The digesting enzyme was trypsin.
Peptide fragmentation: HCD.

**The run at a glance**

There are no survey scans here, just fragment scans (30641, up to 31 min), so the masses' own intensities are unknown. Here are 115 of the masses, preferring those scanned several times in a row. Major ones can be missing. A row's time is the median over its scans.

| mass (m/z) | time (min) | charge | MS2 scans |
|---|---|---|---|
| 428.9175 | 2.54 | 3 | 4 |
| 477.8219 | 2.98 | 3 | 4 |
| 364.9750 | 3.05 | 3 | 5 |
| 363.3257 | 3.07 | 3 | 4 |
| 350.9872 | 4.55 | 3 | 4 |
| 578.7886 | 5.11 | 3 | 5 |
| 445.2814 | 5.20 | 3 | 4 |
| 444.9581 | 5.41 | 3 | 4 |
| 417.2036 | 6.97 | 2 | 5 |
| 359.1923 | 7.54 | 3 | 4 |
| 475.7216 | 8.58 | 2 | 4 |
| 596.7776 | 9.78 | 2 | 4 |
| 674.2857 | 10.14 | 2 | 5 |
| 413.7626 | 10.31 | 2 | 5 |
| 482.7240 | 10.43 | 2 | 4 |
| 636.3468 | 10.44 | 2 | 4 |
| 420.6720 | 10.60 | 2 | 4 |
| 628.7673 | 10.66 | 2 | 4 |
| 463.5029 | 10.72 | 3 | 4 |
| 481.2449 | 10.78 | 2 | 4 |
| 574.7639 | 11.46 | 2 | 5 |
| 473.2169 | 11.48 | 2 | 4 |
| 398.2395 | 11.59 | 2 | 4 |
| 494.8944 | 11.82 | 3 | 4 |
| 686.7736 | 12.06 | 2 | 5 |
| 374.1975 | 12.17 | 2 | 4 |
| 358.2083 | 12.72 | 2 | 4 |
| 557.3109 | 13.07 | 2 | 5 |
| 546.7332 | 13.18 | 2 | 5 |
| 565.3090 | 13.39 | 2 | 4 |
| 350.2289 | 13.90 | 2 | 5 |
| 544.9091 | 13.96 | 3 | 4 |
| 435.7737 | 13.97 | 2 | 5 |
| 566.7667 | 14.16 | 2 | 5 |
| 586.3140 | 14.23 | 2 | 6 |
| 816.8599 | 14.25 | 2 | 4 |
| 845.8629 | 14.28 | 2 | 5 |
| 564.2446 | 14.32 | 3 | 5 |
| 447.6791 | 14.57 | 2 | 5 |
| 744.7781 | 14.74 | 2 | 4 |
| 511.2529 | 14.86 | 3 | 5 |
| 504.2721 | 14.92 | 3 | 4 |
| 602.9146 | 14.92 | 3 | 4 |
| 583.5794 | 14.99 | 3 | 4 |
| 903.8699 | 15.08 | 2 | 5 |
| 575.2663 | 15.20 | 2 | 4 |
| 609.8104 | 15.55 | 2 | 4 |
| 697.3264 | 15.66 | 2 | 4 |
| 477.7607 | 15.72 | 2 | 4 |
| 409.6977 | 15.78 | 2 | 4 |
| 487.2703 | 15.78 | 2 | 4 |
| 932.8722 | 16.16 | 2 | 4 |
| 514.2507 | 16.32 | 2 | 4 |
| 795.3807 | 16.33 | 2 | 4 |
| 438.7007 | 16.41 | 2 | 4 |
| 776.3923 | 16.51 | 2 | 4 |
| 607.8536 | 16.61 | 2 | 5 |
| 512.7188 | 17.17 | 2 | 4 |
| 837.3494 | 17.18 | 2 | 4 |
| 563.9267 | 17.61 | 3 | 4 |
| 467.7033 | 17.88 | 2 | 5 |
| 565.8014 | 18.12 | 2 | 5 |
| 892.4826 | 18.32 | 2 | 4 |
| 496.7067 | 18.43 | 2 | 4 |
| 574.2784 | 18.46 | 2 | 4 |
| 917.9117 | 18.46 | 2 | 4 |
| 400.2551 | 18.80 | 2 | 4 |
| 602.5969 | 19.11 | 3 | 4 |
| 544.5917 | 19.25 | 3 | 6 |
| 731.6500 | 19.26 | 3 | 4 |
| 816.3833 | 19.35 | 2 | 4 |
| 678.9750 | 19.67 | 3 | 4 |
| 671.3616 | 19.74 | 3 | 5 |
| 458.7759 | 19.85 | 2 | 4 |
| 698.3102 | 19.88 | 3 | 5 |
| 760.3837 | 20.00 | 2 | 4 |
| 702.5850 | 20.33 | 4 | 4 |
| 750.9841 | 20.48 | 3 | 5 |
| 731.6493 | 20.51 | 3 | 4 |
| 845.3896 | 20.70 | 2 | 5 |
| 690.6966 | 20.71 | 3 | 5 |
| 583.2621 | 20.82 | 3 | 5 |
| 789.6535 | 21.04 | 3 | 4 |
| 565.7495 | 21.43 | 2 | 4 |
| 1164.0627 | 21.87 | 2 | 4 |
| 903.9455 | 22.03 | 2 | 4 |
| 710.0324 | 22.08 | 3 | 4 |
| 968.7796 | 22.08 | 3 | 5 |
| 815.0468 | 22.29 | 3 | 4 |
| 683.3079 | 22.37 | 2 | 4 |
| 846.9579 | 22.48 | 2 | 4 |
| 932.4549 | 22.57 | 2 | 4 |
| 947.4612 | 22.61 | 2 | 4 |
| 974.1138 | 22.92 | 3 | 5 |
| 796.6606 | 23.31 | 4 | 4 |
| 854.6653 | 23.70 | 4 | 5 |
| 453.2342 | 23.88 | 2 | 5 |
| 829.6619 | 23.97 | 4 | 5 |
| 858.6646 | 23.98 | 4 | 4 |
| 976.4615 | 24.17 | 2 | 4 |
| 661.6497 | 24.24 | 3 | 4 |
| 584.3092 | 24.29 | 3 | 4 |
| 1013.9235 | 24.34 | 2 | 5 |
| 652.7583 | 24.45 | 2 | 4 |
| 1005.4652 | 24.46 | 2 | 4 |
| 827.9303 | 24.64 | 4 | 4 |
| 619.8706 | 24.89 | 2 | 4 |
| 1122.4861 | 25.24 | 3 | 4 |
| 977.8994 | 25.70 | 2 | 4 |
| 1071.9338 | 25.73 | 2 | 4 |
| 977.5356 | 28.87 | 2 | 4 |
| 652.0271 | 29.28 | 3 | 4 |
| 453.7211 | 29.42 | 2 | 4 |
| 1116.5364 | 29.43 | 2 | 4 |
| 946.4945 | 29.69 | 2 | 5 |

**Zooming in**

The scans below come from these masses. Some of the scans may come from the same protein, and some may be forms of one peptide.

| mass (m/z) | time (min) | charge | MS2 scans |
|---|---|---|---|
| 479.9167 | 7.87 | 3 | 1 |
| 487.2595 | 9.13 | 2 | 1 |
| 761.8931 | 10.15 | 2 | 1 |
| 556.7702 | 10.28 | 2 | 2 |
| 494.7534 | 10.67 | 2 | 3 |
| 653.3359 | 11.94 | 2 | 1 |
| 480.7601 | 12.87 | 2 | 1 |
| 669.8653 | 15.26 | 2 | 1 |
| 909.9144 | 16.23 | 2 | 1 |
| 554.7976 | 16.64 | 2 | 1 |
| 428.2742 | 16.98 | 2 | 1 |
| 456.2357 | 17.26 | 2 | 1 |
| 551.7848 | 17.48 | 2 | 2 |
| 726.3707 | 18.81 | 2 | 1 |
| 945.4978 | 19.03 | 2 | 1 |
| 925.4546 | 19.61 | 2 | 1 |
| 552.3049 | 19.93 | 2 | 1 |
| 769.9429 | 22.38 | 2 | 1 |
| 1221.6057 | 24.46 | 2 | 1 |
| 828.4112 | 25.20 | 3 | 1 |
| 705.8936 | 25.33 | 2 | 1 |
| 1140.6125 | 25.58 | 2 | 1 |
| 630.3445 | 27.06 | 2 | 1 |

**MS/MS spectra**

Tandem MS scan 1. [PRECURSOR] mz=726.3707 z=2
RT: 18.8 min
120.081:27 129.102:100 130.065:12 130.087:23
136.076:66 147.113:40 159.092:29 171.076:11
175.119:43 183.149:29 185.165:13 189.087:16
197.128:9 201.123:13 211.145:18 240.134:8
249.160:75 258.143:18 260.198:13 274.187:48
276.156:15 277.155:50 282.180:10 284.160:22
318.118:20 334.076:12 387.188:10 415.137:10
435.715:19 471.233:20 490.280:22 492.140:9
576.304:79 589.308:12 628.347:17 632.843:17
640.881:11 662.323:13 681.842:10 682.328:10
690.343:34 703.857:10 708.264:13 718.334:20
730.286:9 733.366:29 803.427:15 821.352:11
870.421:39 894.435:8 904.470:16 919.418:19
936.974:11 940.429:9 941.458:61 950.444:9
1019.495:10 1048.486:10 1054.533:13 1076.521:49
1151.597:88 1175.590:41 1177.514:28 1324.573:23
Leading candidate: YLVGDTITEADVR (confidence 99%)
Annotated peaks: 249.160 = a2; 136.076 = imm. Y; 277.155 = b2; 1076.521 = y10; 274.187 = y2; 175.119 = y1; 1175.590 = y11; 690.343 = y6; 904.470 = y8; 803.427 = y7; 1019.495 = y9; 387.188 = int GDTI

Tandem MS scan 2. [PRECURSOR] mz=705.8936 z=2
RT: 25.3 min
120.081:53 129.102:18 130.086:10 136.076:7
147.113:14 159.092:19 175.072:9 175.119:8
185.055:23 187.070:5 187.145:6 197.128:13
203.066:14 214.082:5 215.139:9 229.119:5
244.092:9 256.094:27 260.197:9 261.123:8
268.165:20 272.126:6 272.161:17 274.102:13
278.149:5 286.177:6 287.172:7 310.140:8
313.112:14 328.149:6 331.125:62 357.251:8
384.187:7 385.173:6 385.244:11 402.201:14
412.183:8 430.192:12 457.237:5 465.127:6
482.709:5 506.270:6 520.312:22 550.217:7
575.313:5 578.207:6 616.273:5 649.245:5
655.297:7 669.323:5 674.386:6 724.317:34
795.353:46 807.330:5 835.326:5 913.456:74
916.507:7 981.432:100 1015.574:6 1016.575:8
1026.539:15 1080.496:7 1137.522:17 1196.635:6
Leading candidate: ITAVLPFYPYAR (confidence 99%)
Annotated peaks: 913.456 = y7; 120.081 = imm. F; 268.165 = b3-H2O; 272.161 = int TAV; 1026.539 = y8; 197.128 = b2-H2O; 385.244 = b4; 215.139 = b2; 357.251 = a4; 175.119 = y1; 136.076 = imm. Y; 506.270 = y4; 1196.635 = y10; 187.145 = a2; 286.177 = b3; 457.237 = y7²⁺; 669.323 = y5

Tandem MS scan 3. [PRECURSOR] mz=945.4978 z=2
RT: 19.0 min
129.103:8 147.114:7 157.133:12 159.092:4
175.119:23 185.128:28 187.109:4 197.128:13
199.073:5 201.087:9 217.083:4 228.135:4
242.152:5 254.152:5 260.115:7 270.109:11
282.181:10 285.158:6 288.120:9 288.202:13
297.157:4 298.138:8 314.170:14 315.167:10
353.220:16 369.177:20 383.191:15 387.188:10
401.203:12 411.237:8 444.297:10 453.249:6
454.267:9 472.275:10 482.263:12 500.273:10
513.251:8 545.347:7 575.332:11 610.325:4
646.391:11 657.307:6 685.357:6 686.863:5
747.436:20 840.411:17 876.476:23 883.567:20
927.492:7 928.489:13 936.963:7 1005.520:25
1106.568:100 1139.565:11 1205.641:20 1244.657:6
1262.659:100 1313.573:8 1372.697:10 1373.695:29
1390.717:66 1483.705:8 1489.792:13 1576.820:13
Leading candidate: IAESVQGVTEETTTGVLR (confidence 99%)
Annotated peaks: 1106.568 = y10; 1262.659 = y12; 1390.717 = y13; 1373.695 = y13-NH3; 185.128 = b2; 1005.520 = y9; 876.476 = y8; 175.119 = y1; 747.436 = y7; 1205.641 = y11; 383.191 = b4-H2O; 314.170 = b3; 288.202 = y2; 1489.792 = y14; 1576.820 = y15; 157.133 = a2; 401.203 = b4; 482.263 = b5-H2O; 270.109 = int AES-H2O; 646.391 = y6; 315.167 = int SVQ; 472.275 = a5; 500.273 = b5; 1372.697 = y13-H2O; 444.297 = y4; 387.188 = int AESV; 288.120 = int AES; 201.087 = int AE; 545.347 = y5; 685.357 = b7; 1244.657 = y12-H2O; 285.158 = int VQG; 199.073 = int ES-H2O; 686.863 = y13-H2O²⁺; 217.083 = int ES; 187.109 = int SV; 610.325 = b6-H2O; 297.157 = int SVQ-H2O; 228.135 = int VQ

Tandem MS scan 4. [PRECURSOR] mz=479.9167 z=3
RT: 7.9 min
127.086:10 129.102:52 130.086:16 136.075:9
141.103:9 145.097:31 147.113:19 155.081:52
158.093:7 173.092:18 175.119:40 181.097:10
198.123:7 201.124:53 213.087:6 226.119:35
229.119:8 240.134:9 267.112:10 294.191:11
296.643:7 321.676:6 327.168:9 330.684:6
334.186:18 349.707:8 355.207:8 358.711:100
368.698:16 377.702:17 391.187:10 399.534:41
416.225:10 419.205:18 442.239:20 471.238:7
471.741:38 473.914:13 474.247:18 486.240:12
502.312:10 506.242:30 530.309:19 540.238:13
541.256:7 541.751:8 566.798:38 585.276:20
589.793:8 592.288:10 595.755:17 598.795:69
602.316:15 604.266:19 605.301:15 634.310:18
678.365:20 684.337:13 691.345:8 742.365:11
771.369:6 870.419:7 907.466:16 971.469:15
Leading candidate: RPYLHSVGHSER (confidence 99%)
Annotated peaks: 175.119 = y1; 585.276 = y5; 530.309 = b4; 474.247 = parent-NH3³⁺; 334.186 = b5²⁺; 377.702 = b6²⁺; 368.698 = b6-H2O²⁺; 473.914 = parent-H2O³⁺; 684.337 = y6; 502.312 = a4; 391.187 = y3; 136.075 = imm. Y; 158.093 = y1-NH3; 771.369 = y7
Probably mixed in: ATAPQTQHVSPM[Oxidation]R (3+, m/z 480.57): 173.092 = b2; 419.205 = y3; 605.301 = y5; 742.365 = y6; 870.419 = y7; 971.469 = y8

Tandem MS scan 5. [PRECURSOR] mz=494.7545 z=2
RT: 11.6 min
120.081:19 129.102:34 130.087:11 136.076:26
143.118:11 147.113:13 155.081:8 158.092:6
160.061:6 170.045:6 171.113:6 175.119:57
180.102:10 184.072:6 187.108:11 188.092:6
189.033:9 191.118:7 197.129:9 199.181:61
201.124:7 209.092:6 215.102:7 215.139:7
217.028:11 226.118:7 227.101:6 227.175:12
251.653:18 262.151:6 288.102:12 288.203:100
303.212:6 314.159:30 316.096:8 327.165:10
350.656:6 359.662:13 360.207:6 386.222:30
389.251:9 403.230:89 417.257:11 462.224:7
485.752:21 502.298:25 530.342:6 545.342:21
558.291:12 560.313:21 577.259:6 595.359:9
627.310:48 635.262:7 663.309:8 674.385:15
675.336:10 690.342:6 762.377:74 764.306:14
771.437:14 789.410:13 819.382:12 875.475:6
Leading candidate: QADEGVTLR (confidence 90%)
Annotated peaks: 288.203 = y2; 175.119 = y1; 485.752 = parent-H2O²⁺; 545.342 = y5; 674.385 = y6; 789.410 = y7; 389.251 = y3; 158.092 = y1-NH3

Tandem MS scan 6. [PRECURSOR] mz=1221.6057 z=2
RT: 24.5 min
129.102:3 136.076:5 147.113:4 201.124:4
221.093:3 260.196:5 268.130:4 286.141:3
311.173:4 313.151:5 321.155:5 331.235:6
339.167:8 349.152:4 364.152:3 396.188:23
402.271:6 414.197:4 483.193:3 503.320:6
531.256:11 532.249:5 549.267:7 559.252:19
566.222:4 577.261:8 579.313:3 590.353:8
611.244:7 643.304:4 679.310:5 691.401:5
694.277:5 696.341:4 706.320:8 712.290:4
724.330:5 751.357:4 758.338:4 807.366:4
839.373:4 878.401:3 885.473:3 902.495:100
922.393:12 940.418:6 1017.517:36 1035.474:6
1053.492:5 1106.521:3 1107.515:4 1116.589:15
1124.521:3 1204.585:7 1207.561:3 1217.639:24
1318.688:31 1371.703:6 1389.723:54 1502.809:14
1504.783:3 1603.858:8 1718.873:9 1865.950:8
Leading candidate: EVGAGYFDTIATTVDPNTSTAALK (confidence 99%)
Annotated peaks: 902.495 = y9; 1389.723 = y14; 1017.517 = y10; 1318.688 = y13; 1217.639 = y12; 396.188 = b5-H2O; 559.252 = b6-H2O; 1116.589 = y11; 1502.809 = y15; 922.393 = b9-H2O; 1718.873 = y17; 706.320 = b7-H2O; 1603.858 = y16; 577.261 = b6; 339.167 = b4-H2O; 1865.950 = y18; 590.353 = y6; 549.267 = a6; 331.235 = y3; 1035.474 = b10-H2O; 402.271 = y4; 503.320 = y5; 1371.703 = y14-H2O; 260.196 = y2; 691.401 = y7; 724.330 = b7; 1053.492 = b10; 136.076 = imm. Y; 313.151 = int PNT; 349.152 = int GAGY; 696.341 = a7; 201.124 = a2; 1107.515 = b11-H2O isotope; 147.113 = y1; 414.197 = b5; 268.130 = b3-H2O; 221.093 = int GY; 286.141 = b3; 1106.521 = b11-H2O; 129.102 = y1-H2O; 364.152 = int FDT; 1124.521 = b11; 885.473 = y9-NH3; 1207.561 = b12-H2O

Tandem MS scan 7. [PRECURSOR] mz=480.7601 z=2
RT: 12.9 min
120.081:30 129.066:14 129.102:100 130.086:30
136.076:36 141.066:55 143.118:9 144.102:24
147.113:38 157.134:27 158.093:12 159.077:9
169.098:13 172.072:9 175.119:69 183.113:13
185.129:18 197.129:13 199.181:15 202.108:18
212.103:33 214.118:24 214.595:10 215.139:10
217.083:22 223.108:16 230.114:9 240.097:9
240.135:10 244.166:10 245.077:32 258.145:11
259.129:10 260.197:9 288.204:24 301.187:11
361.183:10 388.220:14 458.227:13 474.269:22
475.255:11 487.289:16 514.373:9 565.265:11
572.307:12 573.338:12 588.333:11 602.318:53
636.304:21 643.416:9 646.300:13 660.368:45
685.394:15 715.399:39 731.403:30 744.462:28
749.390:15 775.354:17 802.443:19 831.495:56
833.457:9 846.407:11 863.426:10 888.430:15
Leading candidate: GTAASVLADR (confidence 99%)
Annotated peaks: 175.119 = y1; 141.066 = b2-H2O; 660.368 = y6; 212.103 = b3-H2O; 731.403 = y7; 474.269 = y4; 802.443 = y8; 158.093 = y1-NH3; 573.338 = y5; 258.145 = int ASV; 361.183 = y3; 240.135 = int ASV-H2O; 159.077 = b2; 230.114 = b3
Probably mixed in: VNLAM[Oxidation]DVGK (2+, m/z 481.75): 147.113 = y1; 214.118 = b2; 565.265 = y5; 636.304 = y6; 749.390 = y7; 863.426 = y8

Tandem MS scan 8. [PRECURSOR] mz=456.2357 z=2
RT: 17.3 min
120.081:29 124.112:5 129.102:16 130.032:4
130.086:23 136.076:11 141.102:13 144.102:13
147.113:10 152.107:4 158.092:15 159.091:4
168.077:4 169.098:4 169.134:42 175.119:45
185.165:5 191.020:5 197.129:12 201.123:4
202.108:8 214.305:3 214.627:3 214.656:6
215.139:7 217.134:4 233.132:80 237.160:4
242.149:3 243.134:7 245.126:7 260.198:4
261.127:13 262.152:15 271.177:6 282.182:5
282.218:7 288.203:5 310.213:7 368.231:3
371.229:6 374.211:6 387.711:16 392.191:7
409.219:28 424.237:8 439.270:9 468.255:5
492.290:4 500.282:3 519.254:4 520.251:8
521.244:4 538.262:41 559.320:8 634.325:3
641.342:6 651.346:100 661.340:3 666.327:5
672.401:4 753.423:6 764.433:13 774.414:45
Leading candidate: M[Oxidation]ILEFSR (confidence 99%)
Annotated peaks: 651.346 = y5; 233.132 = a2; 175.119 = y1; 538.262 = y4; 120.081 = imm. F; 409.219 = y3; 158.092 = y1-NH3; 262.152 = y2; 764.433 = y6; 261.127 = b2; 197.129 = b2-CH4SO; 424.237 = parent-CH4SO²⁺; 520.251 = y4-H2O; 392.191 = y3-NH3; 215.139 = int LE-CO; 245.126 = y2-NH3; 243.134 = int LE; 310.213 = b3-CH4SO; 374.211 = b3; 634.325 = y5-NH3

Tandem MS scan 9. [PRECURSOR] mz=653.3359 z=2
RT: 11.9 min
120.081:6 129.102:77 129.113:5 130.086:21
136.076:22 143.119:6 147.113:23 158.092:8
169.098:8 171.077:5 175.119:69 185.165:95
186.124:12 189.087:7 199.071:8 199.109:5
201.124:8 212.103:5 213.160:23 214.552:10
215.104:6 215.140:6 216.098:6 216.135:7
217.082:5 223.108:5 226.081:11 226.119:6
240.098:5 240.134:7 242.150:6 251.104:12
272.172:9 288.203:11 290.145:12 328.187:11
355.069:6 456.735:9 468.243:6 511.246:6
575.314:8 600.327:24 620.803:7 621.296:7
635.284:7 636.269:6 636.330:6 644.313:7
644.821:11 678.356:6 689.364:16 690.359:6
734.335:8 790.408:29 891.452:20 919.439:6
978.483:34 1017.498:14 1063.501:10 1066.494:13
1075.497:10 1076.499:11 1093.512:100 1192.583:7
Leading candidate: LVDSTTNSELAR (confidence 99%)
Annotated peaks: 1093.512 = y10; 185.165 = a2; 175.119 = y1; 978.483 = y9; 790.408 = y7; 213.160 = b2; 891.452 = y8; 689.364 = y6; 644.821 = parent-NH3²⁺; 1076.499 = y10-H2O isotope; 328.187 = b3; 1075.497 = y10-H2O; 158.092 = y1-NH3; 575.314 = y5; 199.071 = int SE-H2O; 189.087 = int ST; 1192.583 = y11; 215.104 = int VD; 216.098 = int TN; 171.077 = int ST-H2O; 217.082 = int SE; 129.113 = imm. R

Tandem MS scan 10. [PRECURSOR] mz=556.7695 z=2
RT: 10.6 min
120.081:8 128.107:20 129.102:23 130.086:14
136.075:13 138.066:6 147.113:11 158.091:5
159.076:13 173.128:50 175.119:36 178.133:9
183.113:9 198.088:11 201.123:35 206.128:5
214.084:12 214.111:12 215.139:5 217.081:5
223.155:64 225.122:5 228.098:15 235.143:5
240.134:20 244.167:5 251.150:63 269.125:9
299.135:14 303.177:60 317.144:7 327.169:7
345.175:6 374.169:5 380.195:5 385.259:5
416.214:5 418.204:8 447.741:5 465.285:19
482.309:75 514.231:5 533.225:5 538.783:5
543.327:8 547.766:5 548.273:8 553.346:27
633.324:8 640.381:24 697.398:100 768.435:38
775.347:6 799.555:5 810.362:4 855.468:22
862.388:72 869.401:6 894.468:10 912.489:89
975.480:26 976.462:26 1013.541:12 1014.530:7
Leading candidate: HLSLEDDQR (confidence 99%)
Annotated peaks: 862.388 = y7; 223.155 = a2; 251.150 = b2; 303.177 = y2; 175.119 = y1; 975.480 = y8; 418.204 = y3; 158.091 = y1-NH3; 547.766 = parent-H2O²⁺; 810.362 = b7

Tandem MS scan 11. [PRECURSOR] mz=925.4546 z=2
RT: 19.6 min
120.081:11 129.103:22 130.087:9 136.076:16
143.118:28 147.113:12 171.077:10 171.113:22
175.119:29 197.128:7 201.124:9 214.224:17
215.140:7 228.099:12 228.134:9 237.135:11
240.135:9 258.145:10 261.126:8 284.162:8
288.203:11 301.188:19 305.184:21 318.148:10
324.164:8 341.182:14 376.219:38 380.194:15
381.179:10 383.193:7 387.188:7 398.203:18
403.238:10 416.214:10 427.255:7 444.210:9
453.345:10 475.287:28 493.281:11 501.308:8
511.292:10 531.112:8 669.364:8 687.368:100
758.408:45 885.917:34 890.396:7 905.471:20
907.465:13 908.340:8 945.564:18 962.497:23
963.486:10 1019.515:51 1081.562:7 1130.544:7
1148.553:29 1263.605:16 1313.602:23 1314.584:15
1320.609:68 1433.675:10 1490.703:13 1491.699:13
Leading candidate: GLSTGLGDEGGFAPDVAGTK at M+1 (confidence 99%)
Annotated peaks: 687.368 = y7; 1320.609 = y14; 1019.515 = y11; 758.408 = y8; 376.219 = y4; 1148.553 = y12; 143.118 = a2; 475.287 = y5; 962.497 = y10; 171.113 = b2; 129.103 = y1-H2O; 305.184 = y3; 905.471 = y9; 398.203 = b5-H2O; 1263.605 = y13; 341.182 = b4-H2O; 1491.699 = y16 isotope; 1490.703 = y16; 147.113 = y1; 120.081 = imm. F; 416.214 = b5; 1433.675 = y15; 258.145 = b3; 511.292 = b6-H2O; 228.134 = int GLG; 240.135 = b3-H2O; 130.087 = y1-NH3; 201.124 = int LS; 669.364 = y7-H2O; 1130.544 = y12-H2O; 383.193 = int APDV

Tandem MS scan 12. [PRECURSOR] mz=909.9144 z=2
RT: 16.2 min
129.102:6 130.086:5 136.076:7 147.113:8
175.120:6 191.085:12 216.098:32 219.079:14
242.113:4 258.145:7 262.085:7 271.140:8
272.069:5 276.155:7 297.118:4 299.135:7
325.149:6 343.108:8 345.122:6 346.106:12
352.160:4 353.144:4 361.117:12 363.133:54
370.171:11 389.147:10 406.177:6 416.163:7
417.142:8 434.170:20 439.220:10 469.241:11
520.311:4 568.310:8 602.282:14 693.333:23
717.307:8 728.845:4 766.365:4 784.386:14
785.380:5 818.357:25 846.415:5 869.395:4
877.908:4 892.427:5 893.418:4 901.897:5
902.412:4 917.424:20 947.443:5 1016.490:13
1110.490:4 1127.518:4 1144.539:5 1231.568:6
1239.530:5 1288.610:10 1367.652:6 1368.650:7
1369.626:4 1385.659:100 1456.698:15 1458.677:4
Leading candidate: TNM[Oxidation]APGSQVVTDYYEK (confidence 99%)
Annotated peaks: 1385.659 = y12; 363.133 = b3; 216.098 = b2; 818.357 = y6; 693.333 = y12²⁺; 917.424 = y7; 434.170 = b4; 1456.698 = y13; 219.079 = int M[Oxidation]A; 602.282 = y4; 1016.490 = y8; 346.106 = b3-NH3; 191.085 = int M[Oxidation]A-CO; 469.241 = int PGSQV; 370.171 = b4-CH4SO; 1288.610 = y11; 439.220 = y3; 417.142 = b4-NH3; 147.113 = y1; 717.307 = y5; 568.310 = int PGSQVV; 262.085 = int NM[Oxidation]; 1368.650 = y12-H2O isotope; 276.155 = y2; 258.145 = y2-H2O; 136.076 = imm. Y; 416.163 = b4-H2O; 299.135 = b3-CH4SO; 129.102 = y1-H2O; 1367.652 = y12-H2O; 406.177 = a4; 345.122 = b3-H2O; 130.086 = y1-NH3; 728.845 = y13²⁺; 902.412 = b9; 1127.518 = y9-NH3; 242.113 = int PGS

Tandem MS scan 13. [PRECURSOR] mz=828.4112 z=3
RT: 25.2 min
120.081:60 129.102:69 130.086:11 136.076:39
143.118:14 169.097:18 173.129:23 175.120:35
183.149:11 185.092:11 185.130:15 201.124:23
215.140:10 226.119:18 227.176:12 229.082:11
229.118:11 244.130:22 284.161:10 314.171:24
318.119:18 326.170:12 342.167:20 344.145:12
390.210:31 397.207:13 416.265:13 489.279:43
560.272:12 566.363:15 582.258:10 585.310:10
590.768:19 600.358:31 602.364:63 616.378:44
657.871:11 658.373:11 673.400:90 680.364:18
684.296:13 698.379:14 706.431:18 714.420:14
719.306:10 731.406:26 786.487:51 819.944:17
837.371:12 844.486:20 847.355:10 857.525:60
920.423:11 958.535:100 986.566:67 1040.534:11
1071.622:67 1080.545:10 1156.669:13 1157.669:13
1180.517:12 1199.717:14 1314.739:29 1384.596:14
Leading candidate: APIDYYNTANGM[Oxidation]GLEALALVNTR (confidence 99%)
Annotated peaks: 673.400 = y6; 986.566 = y9; 602.364 = y5; 857.525 = y8; 786.487 = y7; 489.279 = y4; 136.076 = imm. Y; 175.120 = y1; 390.210 = y3; 314.171 = int LEA; 169.097 = b2; 1384.596 = b13; 397.207 = b4; 1157.669 = y11 isotope; 1156.669 = y11; 837.371 = b7; 560.272 = b5; 1180.517 = b11; 326.170 = int PID; 920.423 = b8-H2O

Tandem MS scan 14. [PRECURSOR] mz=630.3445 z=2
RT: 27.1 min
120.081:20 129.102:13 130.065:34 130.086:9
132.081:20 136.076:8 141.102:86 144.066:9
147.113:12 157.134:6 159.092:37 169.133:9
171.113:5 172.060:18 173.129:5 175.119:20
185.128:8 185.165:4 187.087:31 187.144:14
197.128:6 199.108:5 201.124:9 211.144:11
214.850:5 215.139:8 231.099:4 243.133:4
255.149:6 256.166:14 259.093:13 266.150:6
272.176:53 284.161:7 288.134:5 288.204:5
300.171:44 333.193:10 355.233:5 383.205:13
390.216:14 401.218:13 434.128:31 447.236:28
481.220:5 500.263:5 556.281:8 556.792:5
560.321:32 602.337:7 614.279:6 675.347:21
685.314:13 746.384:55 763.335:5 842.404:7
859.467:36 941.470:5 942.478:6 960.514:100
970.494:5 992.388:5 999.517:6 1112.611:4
Leading candidate: LWTIADLGGWK (confidence 99%)
Annotated peaks: 960.514 = y9; 746.384 = y7; 272.176 = a2; 300.171 = b2; 159.092 = imm. W; 859.467 = y8; 560.321 = y5; 447.236 = y4; 675.347 = y6; 390.216 = y3; 187.144 = int TI-CO; 383.205 = b3-H2O; 129.102 = y1-H2O; 401.218 = b3; 147.113 = y1; 333.193 = y2; 130.086 = y1-NH3; 215.139 = int TI; 185.128 = int IA; 197.128 = int TI-H2O; 157.134 = int IA-CO; 288.134 = int WT; 171.113 = int LG

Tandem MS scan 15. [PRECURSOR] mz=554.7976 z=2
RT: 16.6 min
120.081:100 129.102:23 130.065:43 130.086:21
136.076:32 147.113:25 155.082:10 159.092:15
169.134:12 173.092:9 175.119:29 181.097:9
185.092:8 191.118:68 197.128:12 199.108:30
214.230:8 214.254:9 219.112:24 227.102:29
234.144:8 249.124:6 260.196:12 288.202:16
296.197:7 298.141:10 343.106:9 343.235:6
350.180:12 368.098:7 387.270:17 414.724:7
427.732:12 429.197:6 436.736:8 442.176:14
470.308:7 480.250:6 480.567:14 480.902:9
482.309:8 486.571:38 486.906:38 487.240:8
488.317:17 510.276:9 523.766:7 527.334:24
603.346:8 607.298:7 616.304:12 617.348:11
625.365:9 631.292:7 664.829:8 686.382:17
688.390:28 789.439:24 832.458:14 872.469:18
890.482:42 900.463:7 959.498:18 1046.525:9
Leading candidate: AFTTAEEVIK (confidence 99%)
Annotated peaks: 120.081 = imm. F; 191.118 = a2; 890.482 = y8; 688.390 = y6; 147.113 = y1; 219.112 = b2; 789.439 = y7; 129.102 = y1-H2O; 130.086 = y1-NH3; 872.469 = y8-H2O; 260.196 = y2; 617.348 = y5; 510.276 = y9-H2O²⁺; 436.736 = y8-H2O²⁺; 429.197 = int AEEV

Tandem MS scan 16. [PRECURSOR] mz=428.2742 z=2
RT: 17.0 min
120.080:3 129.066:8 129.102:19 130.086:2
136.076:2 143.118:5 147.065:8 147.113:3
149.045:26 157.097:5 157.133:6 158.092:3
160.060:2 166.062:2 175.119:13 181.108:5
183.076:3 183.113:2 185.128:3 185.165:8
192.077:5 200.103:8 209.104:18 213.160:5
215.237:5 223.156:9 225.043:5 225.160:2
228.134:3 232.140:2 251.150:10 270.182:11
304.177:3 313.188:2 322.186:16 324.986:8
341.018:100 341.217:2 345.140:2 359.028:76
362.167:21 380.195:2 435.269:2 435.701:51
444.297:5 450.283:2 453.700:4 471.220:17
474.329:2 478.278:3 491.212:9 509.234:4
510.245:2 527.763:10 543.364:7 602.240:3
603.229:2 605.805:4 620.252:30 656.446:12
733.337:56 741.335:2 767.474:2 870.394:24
Leading candidate: AQLVVLGR (confidence 90%)
Annotated peaks: 175.119 = y1; 656.446 = y6; 200.103 = b2; 543.364 = y5; 444.297 = y4; 158.092 = y1-NH3; 183.076 = b2-NH3; 313.188 = b3; 767.474 = y7-NH3; 232.140 = y2

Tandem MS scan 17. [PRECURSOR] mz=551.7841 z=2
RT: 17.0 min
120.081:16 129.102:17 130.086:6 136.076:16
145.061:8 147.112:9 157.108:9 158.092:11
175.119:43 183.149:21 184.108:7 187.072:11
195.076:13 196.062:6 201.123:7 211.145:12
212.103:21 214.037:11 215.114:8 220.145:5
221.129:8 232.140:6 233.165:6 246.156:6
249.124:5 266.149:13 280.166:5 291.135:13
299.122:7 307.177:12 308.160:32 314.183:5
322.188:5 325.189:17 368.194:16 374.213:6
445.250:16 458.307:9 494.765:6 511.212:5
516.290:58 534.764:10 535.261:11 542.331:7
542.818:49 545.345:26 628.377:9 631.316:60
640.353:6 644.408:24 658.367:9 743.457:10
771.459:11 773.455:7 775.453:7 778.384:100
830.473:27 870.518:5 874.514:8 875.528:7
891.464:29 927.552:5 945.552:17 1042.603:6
Leading candidate: NPLFDAAQAR (confidence 99%)
Annotated peaks: 778.384 = y7; 631.316 = y6; 516.290 = y5; 175.119 = y1; 308.160 = b3-NH3; 891.464 = y8; 212.103 = b2; 183.149 = int PL-CO; 325.189 = b3; 120.081 = imm. F; 445.250 = y4; 195.076 = b2-NH3; 307.177 = b3-H2O; 211.145 = int PL; 158.092 = y1-NH3; 187.072 = int DA; 157.108 = y1-H2O; 184.108 = a2; 374.213 = y3; 494.765 = y9²⁺; 246.156 = y2

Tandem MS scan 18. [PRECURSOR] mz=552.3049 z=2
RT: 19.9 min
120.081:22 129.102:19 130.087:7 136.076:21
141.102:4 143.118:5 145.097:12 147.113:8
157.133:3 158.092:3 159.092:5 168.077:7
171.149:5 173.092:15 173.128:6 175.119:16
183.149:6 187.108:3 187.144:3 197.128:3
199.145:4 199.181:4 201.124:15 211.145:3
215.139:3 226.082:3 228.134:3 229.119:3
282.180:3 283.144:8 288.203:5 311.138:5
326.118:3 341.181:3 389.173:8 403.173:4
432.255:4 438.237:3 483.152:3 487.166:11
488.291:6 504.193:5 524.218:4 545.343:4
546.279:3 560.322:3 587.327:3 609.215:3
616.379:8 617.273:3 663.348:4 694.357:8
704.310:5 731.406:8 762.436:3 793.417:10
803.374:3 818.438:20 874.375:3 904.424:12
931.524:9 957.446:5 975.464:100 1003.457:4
Leading candidate: TALSDALSVAR (confidence 99%)
Annotated peaks: 818.438 = y8; 175.119 = y1; 173.092 = b2; 145.097 = a2; 931.524 = y9; 616.379 = y6; 731.406 = y7; 545.343 = y5; 432.255 = y4; 158.092 = y1-NH3

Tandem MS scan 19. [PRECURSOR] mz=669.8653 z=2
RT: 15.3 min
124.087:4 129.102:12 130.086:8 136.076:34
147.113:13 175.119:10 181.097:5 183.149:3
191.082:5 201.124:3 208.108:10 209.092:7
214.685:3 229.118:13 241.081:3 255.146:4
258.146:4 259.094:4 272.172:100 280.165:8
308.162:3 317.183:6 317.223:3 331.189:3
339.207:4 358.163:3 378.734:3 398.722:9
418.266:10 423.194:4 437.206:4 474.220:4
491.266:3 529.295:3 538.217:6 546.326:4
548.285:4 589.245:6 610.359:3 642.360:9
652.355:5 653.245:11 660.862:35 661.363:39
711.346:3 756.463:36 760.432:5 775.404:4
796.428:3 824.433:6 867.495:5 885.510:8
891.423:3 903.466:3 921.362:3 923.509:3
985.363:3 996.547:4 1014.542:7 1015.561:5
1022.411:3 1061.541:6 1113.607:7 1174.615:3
Leading candidate: QPVEEPLQTGIK (confidence 99%)
Annotated peaks: 661.363 = parent-NH3²⁺; 756.463 = y7; 660.862 = parent-H2O²⁺; 147.113 = y1; 229.118 = int VE; 129.102 = y1-H2O; 208.108 = b2-H2O; 418.266 = y4; 130.086 = y1-NH3; 885.510 = y8; 1014.542 = y9; 209.092 = b2-NH3; 1113.607 = y10; 1061.541 = b10-H2O; 867.495 = y8-H2O; 437.206 = b4-NH3; 259.094 = int EE; 775.404 = b7-H2O; 546.326 = y5; 996.547 = y9-H2O; 308.162 = b3-NH3; 610.359 = int PLQTGI; 317.223 = y3; 358.163 = int VEE; 1174.615 = b11-H2O; 201.124 = int VE-CO; 903.466 = b8-H2O; 529.295 = y5-NH3; 378.734 = y7²⁺; 241.081 = int EE-H2O

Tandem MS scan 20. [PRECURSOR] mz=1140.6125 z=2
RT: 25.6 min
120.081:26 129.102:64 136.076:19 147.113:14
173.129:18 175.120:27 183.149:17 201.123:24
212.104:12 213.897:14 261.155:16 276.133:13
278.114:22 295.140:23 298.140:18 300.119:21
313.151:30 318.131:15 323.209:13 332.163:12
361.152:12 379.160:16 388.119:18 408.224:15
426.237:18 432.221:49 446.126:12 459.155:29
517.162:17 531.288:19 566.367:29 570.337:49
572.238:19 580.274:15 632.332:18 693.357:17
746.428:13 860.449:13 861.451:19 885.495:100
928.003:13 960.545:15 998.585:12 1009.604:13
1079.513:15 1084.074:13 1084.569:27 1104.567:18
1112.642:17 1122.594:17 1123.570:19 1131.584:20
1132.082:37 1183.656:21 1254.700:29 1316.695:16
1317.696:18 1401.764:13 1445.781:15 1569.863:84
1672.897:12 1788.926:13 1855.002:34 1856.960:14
Leading candidate: IPGGTPSTPAFAANLPAFPANLR (confidence 99%)
Annotated peaks: 885.495 = y8; 1569.863 = y15; 570.337 = y5; 1855.002 = y18; 313.151 = int PGGT; 1254.700 = y12; 1084.569 = y22²⁺ isotope; 175.120 = y1; 120.081 = imm. F; 1183.656 = y11; 861.451 = b10-H2O; 426.237 = b5; 693.357 = b8-H2O; 183.149 = a2; 1112.642 = y10; 408.224 = b5-H2O; 1401.764 = y13; 1084.074 = y22²⁺; 928.003 = y18²⁺; 212.104 = int PGG; 998.585 = y9

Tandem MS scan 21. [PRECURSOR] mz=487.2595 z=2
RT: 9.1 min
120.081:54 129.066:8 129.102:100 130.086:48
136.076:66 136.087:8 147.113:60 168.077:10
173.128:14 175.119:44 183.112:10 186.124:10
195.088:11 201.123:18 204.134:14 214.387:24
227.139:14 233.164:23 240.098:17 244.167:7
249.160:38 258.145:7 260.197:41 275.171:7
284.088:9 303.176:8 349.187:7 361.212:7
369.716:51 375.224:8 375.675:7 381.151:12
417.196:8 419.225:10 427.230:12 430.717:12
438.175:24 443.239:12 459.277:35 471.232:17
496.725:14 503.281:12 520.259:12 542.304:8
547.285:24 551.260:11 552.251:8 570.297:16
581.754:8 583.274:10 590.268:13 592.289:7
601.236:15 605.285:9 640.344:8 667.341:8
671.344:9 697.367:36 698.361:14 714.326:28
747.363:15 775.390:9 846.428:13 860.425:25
Leading candidate: LYGHQDIK (confidence 99%)
Annotated peaks: 129.102 = y1-H2O; 136.076 = imm. Y; 147.113 = y1; 130.086 = y1-NH3; 260.197 = y2; 249.160 = a2; 697.367 = y6; 714.326 = b6; 860.425 = y7; 438.175 = int GHQD; 471.232 = b4; 503.281 = y4; 443.239 = a4; 430.717 = y7²⁺; 381.151 = int HQD; 640.344 = y5; 375.224 = y3; 349.187 = y6²⁺

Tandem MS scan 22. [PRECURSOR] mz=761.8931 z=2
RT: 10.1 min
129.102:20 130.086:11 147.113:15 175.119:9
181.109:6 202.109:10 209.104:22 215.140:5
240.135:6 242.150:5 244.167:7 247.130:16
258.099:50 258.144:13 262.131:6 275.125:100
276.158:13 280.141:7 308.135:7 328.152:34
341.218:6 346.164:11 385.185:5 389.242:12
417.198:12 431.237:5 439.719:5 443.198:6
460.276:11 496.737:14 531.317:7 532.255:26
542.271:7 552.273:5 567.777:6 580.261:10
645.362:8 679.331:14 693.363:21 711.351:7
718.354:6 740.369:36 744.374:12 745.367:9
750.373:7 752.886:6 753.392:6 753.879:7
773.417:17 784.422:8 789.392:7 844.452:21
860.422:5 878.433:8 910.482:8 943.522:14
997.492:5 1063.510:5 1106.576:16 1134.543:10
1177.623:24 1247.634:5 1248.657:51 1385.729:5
Leading candidate: HHAAYVAGANAALEK (confidence 99%)
Annotated peaks: 275.125 = b2; 1248.657 = y13; 328.152 = b3-H2O; 532.255 = b11²⁺; 1177.623 = y12; 209.104 = int HA; 844.452 = y9; 693.363 = y14²⁺; 129.102 = y1-H2O; 773.417 = y8; 1106.576 = y11; 247.130 = a2; 147.113 = y1; 943.522 = y10; 496.737 = b10²⁺; 679.331 = b6; 258.144 = y2-H2O; 276.158 = y2; 417.198 = b4; 389.242 = y3; 346.164 = b3; 130.086 = y1-NH3; 460.276 = y4; 1134.543 = b12; 580.261 = b5; 645.362 = y6; 878.433 = b9; 750.373 = b7; 789.392 = b8-H2O; 531.317 = y5; 280.141 = int HAA; 181.109 = int HA-CO; 753.392 = parent-NH3²⁺; 752.886 = parent-H2O²⁺; 567.777 = b12²⁺; 1385.729 = y14; 860.422 = b9-H2O; 1247.634 = b13; 1063.510 = b11; 439.719 = b9²⁺

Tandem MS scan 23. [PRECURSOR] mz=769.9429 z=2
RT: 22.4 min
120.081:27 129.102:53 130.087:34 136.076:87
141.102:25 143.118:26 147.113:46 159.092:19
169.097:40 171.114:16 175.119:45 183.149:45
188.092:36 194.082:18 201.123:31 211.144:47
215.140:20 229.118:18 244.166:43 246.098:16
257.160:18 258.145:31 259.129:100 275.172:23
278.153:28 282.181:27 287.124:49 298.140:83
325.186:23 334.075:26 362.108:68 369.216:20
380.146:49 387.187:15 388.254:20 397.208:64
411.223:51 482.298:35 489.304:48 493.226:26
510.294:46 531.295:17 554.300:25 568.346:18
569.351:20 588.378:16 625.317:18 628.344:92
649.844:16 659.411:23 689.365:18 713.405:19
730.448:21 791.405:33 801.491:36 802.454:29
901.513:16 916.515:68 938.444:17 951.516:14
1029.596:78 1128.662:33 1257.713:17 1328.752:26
Leading candidate: LPAEVLDAAAVTIQK (confidence 99%)
Annotated peaks: 298.140 = int PAE; 1029.596 = y10; 916.515 = y9; 397.208 = int PAEV; 129.102 = y1-H2O; 411.223 = b4; 489.304 = y4; 211.144 = b2; 510.294 = b5; 147.113 = y1; 183.149 = a2; 801.491 = y8; 482.298 = a5; 130.087 = y1-NH3; 1128.662 = y11; 258.145 = y2-NH3; 282.181 = b3; 1328.752 = y13; 275.172 = y2; 659.411 = y6; 730.448 = y7; 388.254 = y3; 713.405 = y14²⁺; 257.160 = y2-H2O; 625.317 = int PAEVLD; 1257.713 = y12; 588.378 = y5; 951.516 = b10

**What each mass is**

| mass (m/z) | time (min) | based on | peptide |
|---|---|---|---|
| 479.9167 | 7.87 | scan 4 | RPYLHSVGHSER |
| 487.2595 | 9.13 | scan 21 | LYGHQDIK |
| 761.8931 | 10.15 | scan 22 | HHAAYVAGANAALEK |
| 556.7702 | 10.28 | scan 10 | HLSLEDDQR |
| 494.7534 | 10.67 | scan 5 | QADEGVTLR |
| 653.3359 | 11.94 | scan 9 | LVDSTTNSELAR |
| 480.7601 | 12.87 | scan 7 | GTAASVLADR |
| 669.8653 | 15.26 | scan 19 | QPVEEPLQTGIK |
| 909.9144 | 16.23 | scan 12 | TNM[Oxidation]APGSQVVTDYYEK |
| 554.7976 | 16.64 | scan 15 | AFTTAEEVIK |
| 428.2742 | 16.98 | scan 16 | AQLVVLGR |
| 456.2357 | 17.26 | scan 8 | M[Oxidation]ILEFSR |
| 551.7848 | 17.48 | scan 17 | NPLFDAAQAR |
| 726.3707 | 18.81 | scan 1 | YLVGDTITEADVR |
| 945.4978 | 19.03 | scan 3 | IAESVQGVTEETTTGVLR |
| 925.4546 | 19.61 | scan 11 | GLSTGLGDEGGFAPDVAGTK at M+1 |
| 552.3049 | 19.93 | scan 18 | TALSDALSVAR |
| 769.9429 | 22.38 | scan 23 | LPAEVLDAAAVTIQK |
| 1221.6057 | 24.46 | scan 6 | EVGAGYFDTIATTVDPNTSTAALK |
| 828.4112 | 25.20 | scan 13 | APIDYYNTANGM[Oxidation]GLEALALVNTR |
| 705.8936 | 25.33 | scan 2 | ITAVLPFYPYAR |
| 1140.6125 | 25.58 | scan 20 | IPGGTPSTPAFAANLPAFPANLR |
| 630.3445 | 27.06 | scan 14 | LWTIADLGGWK |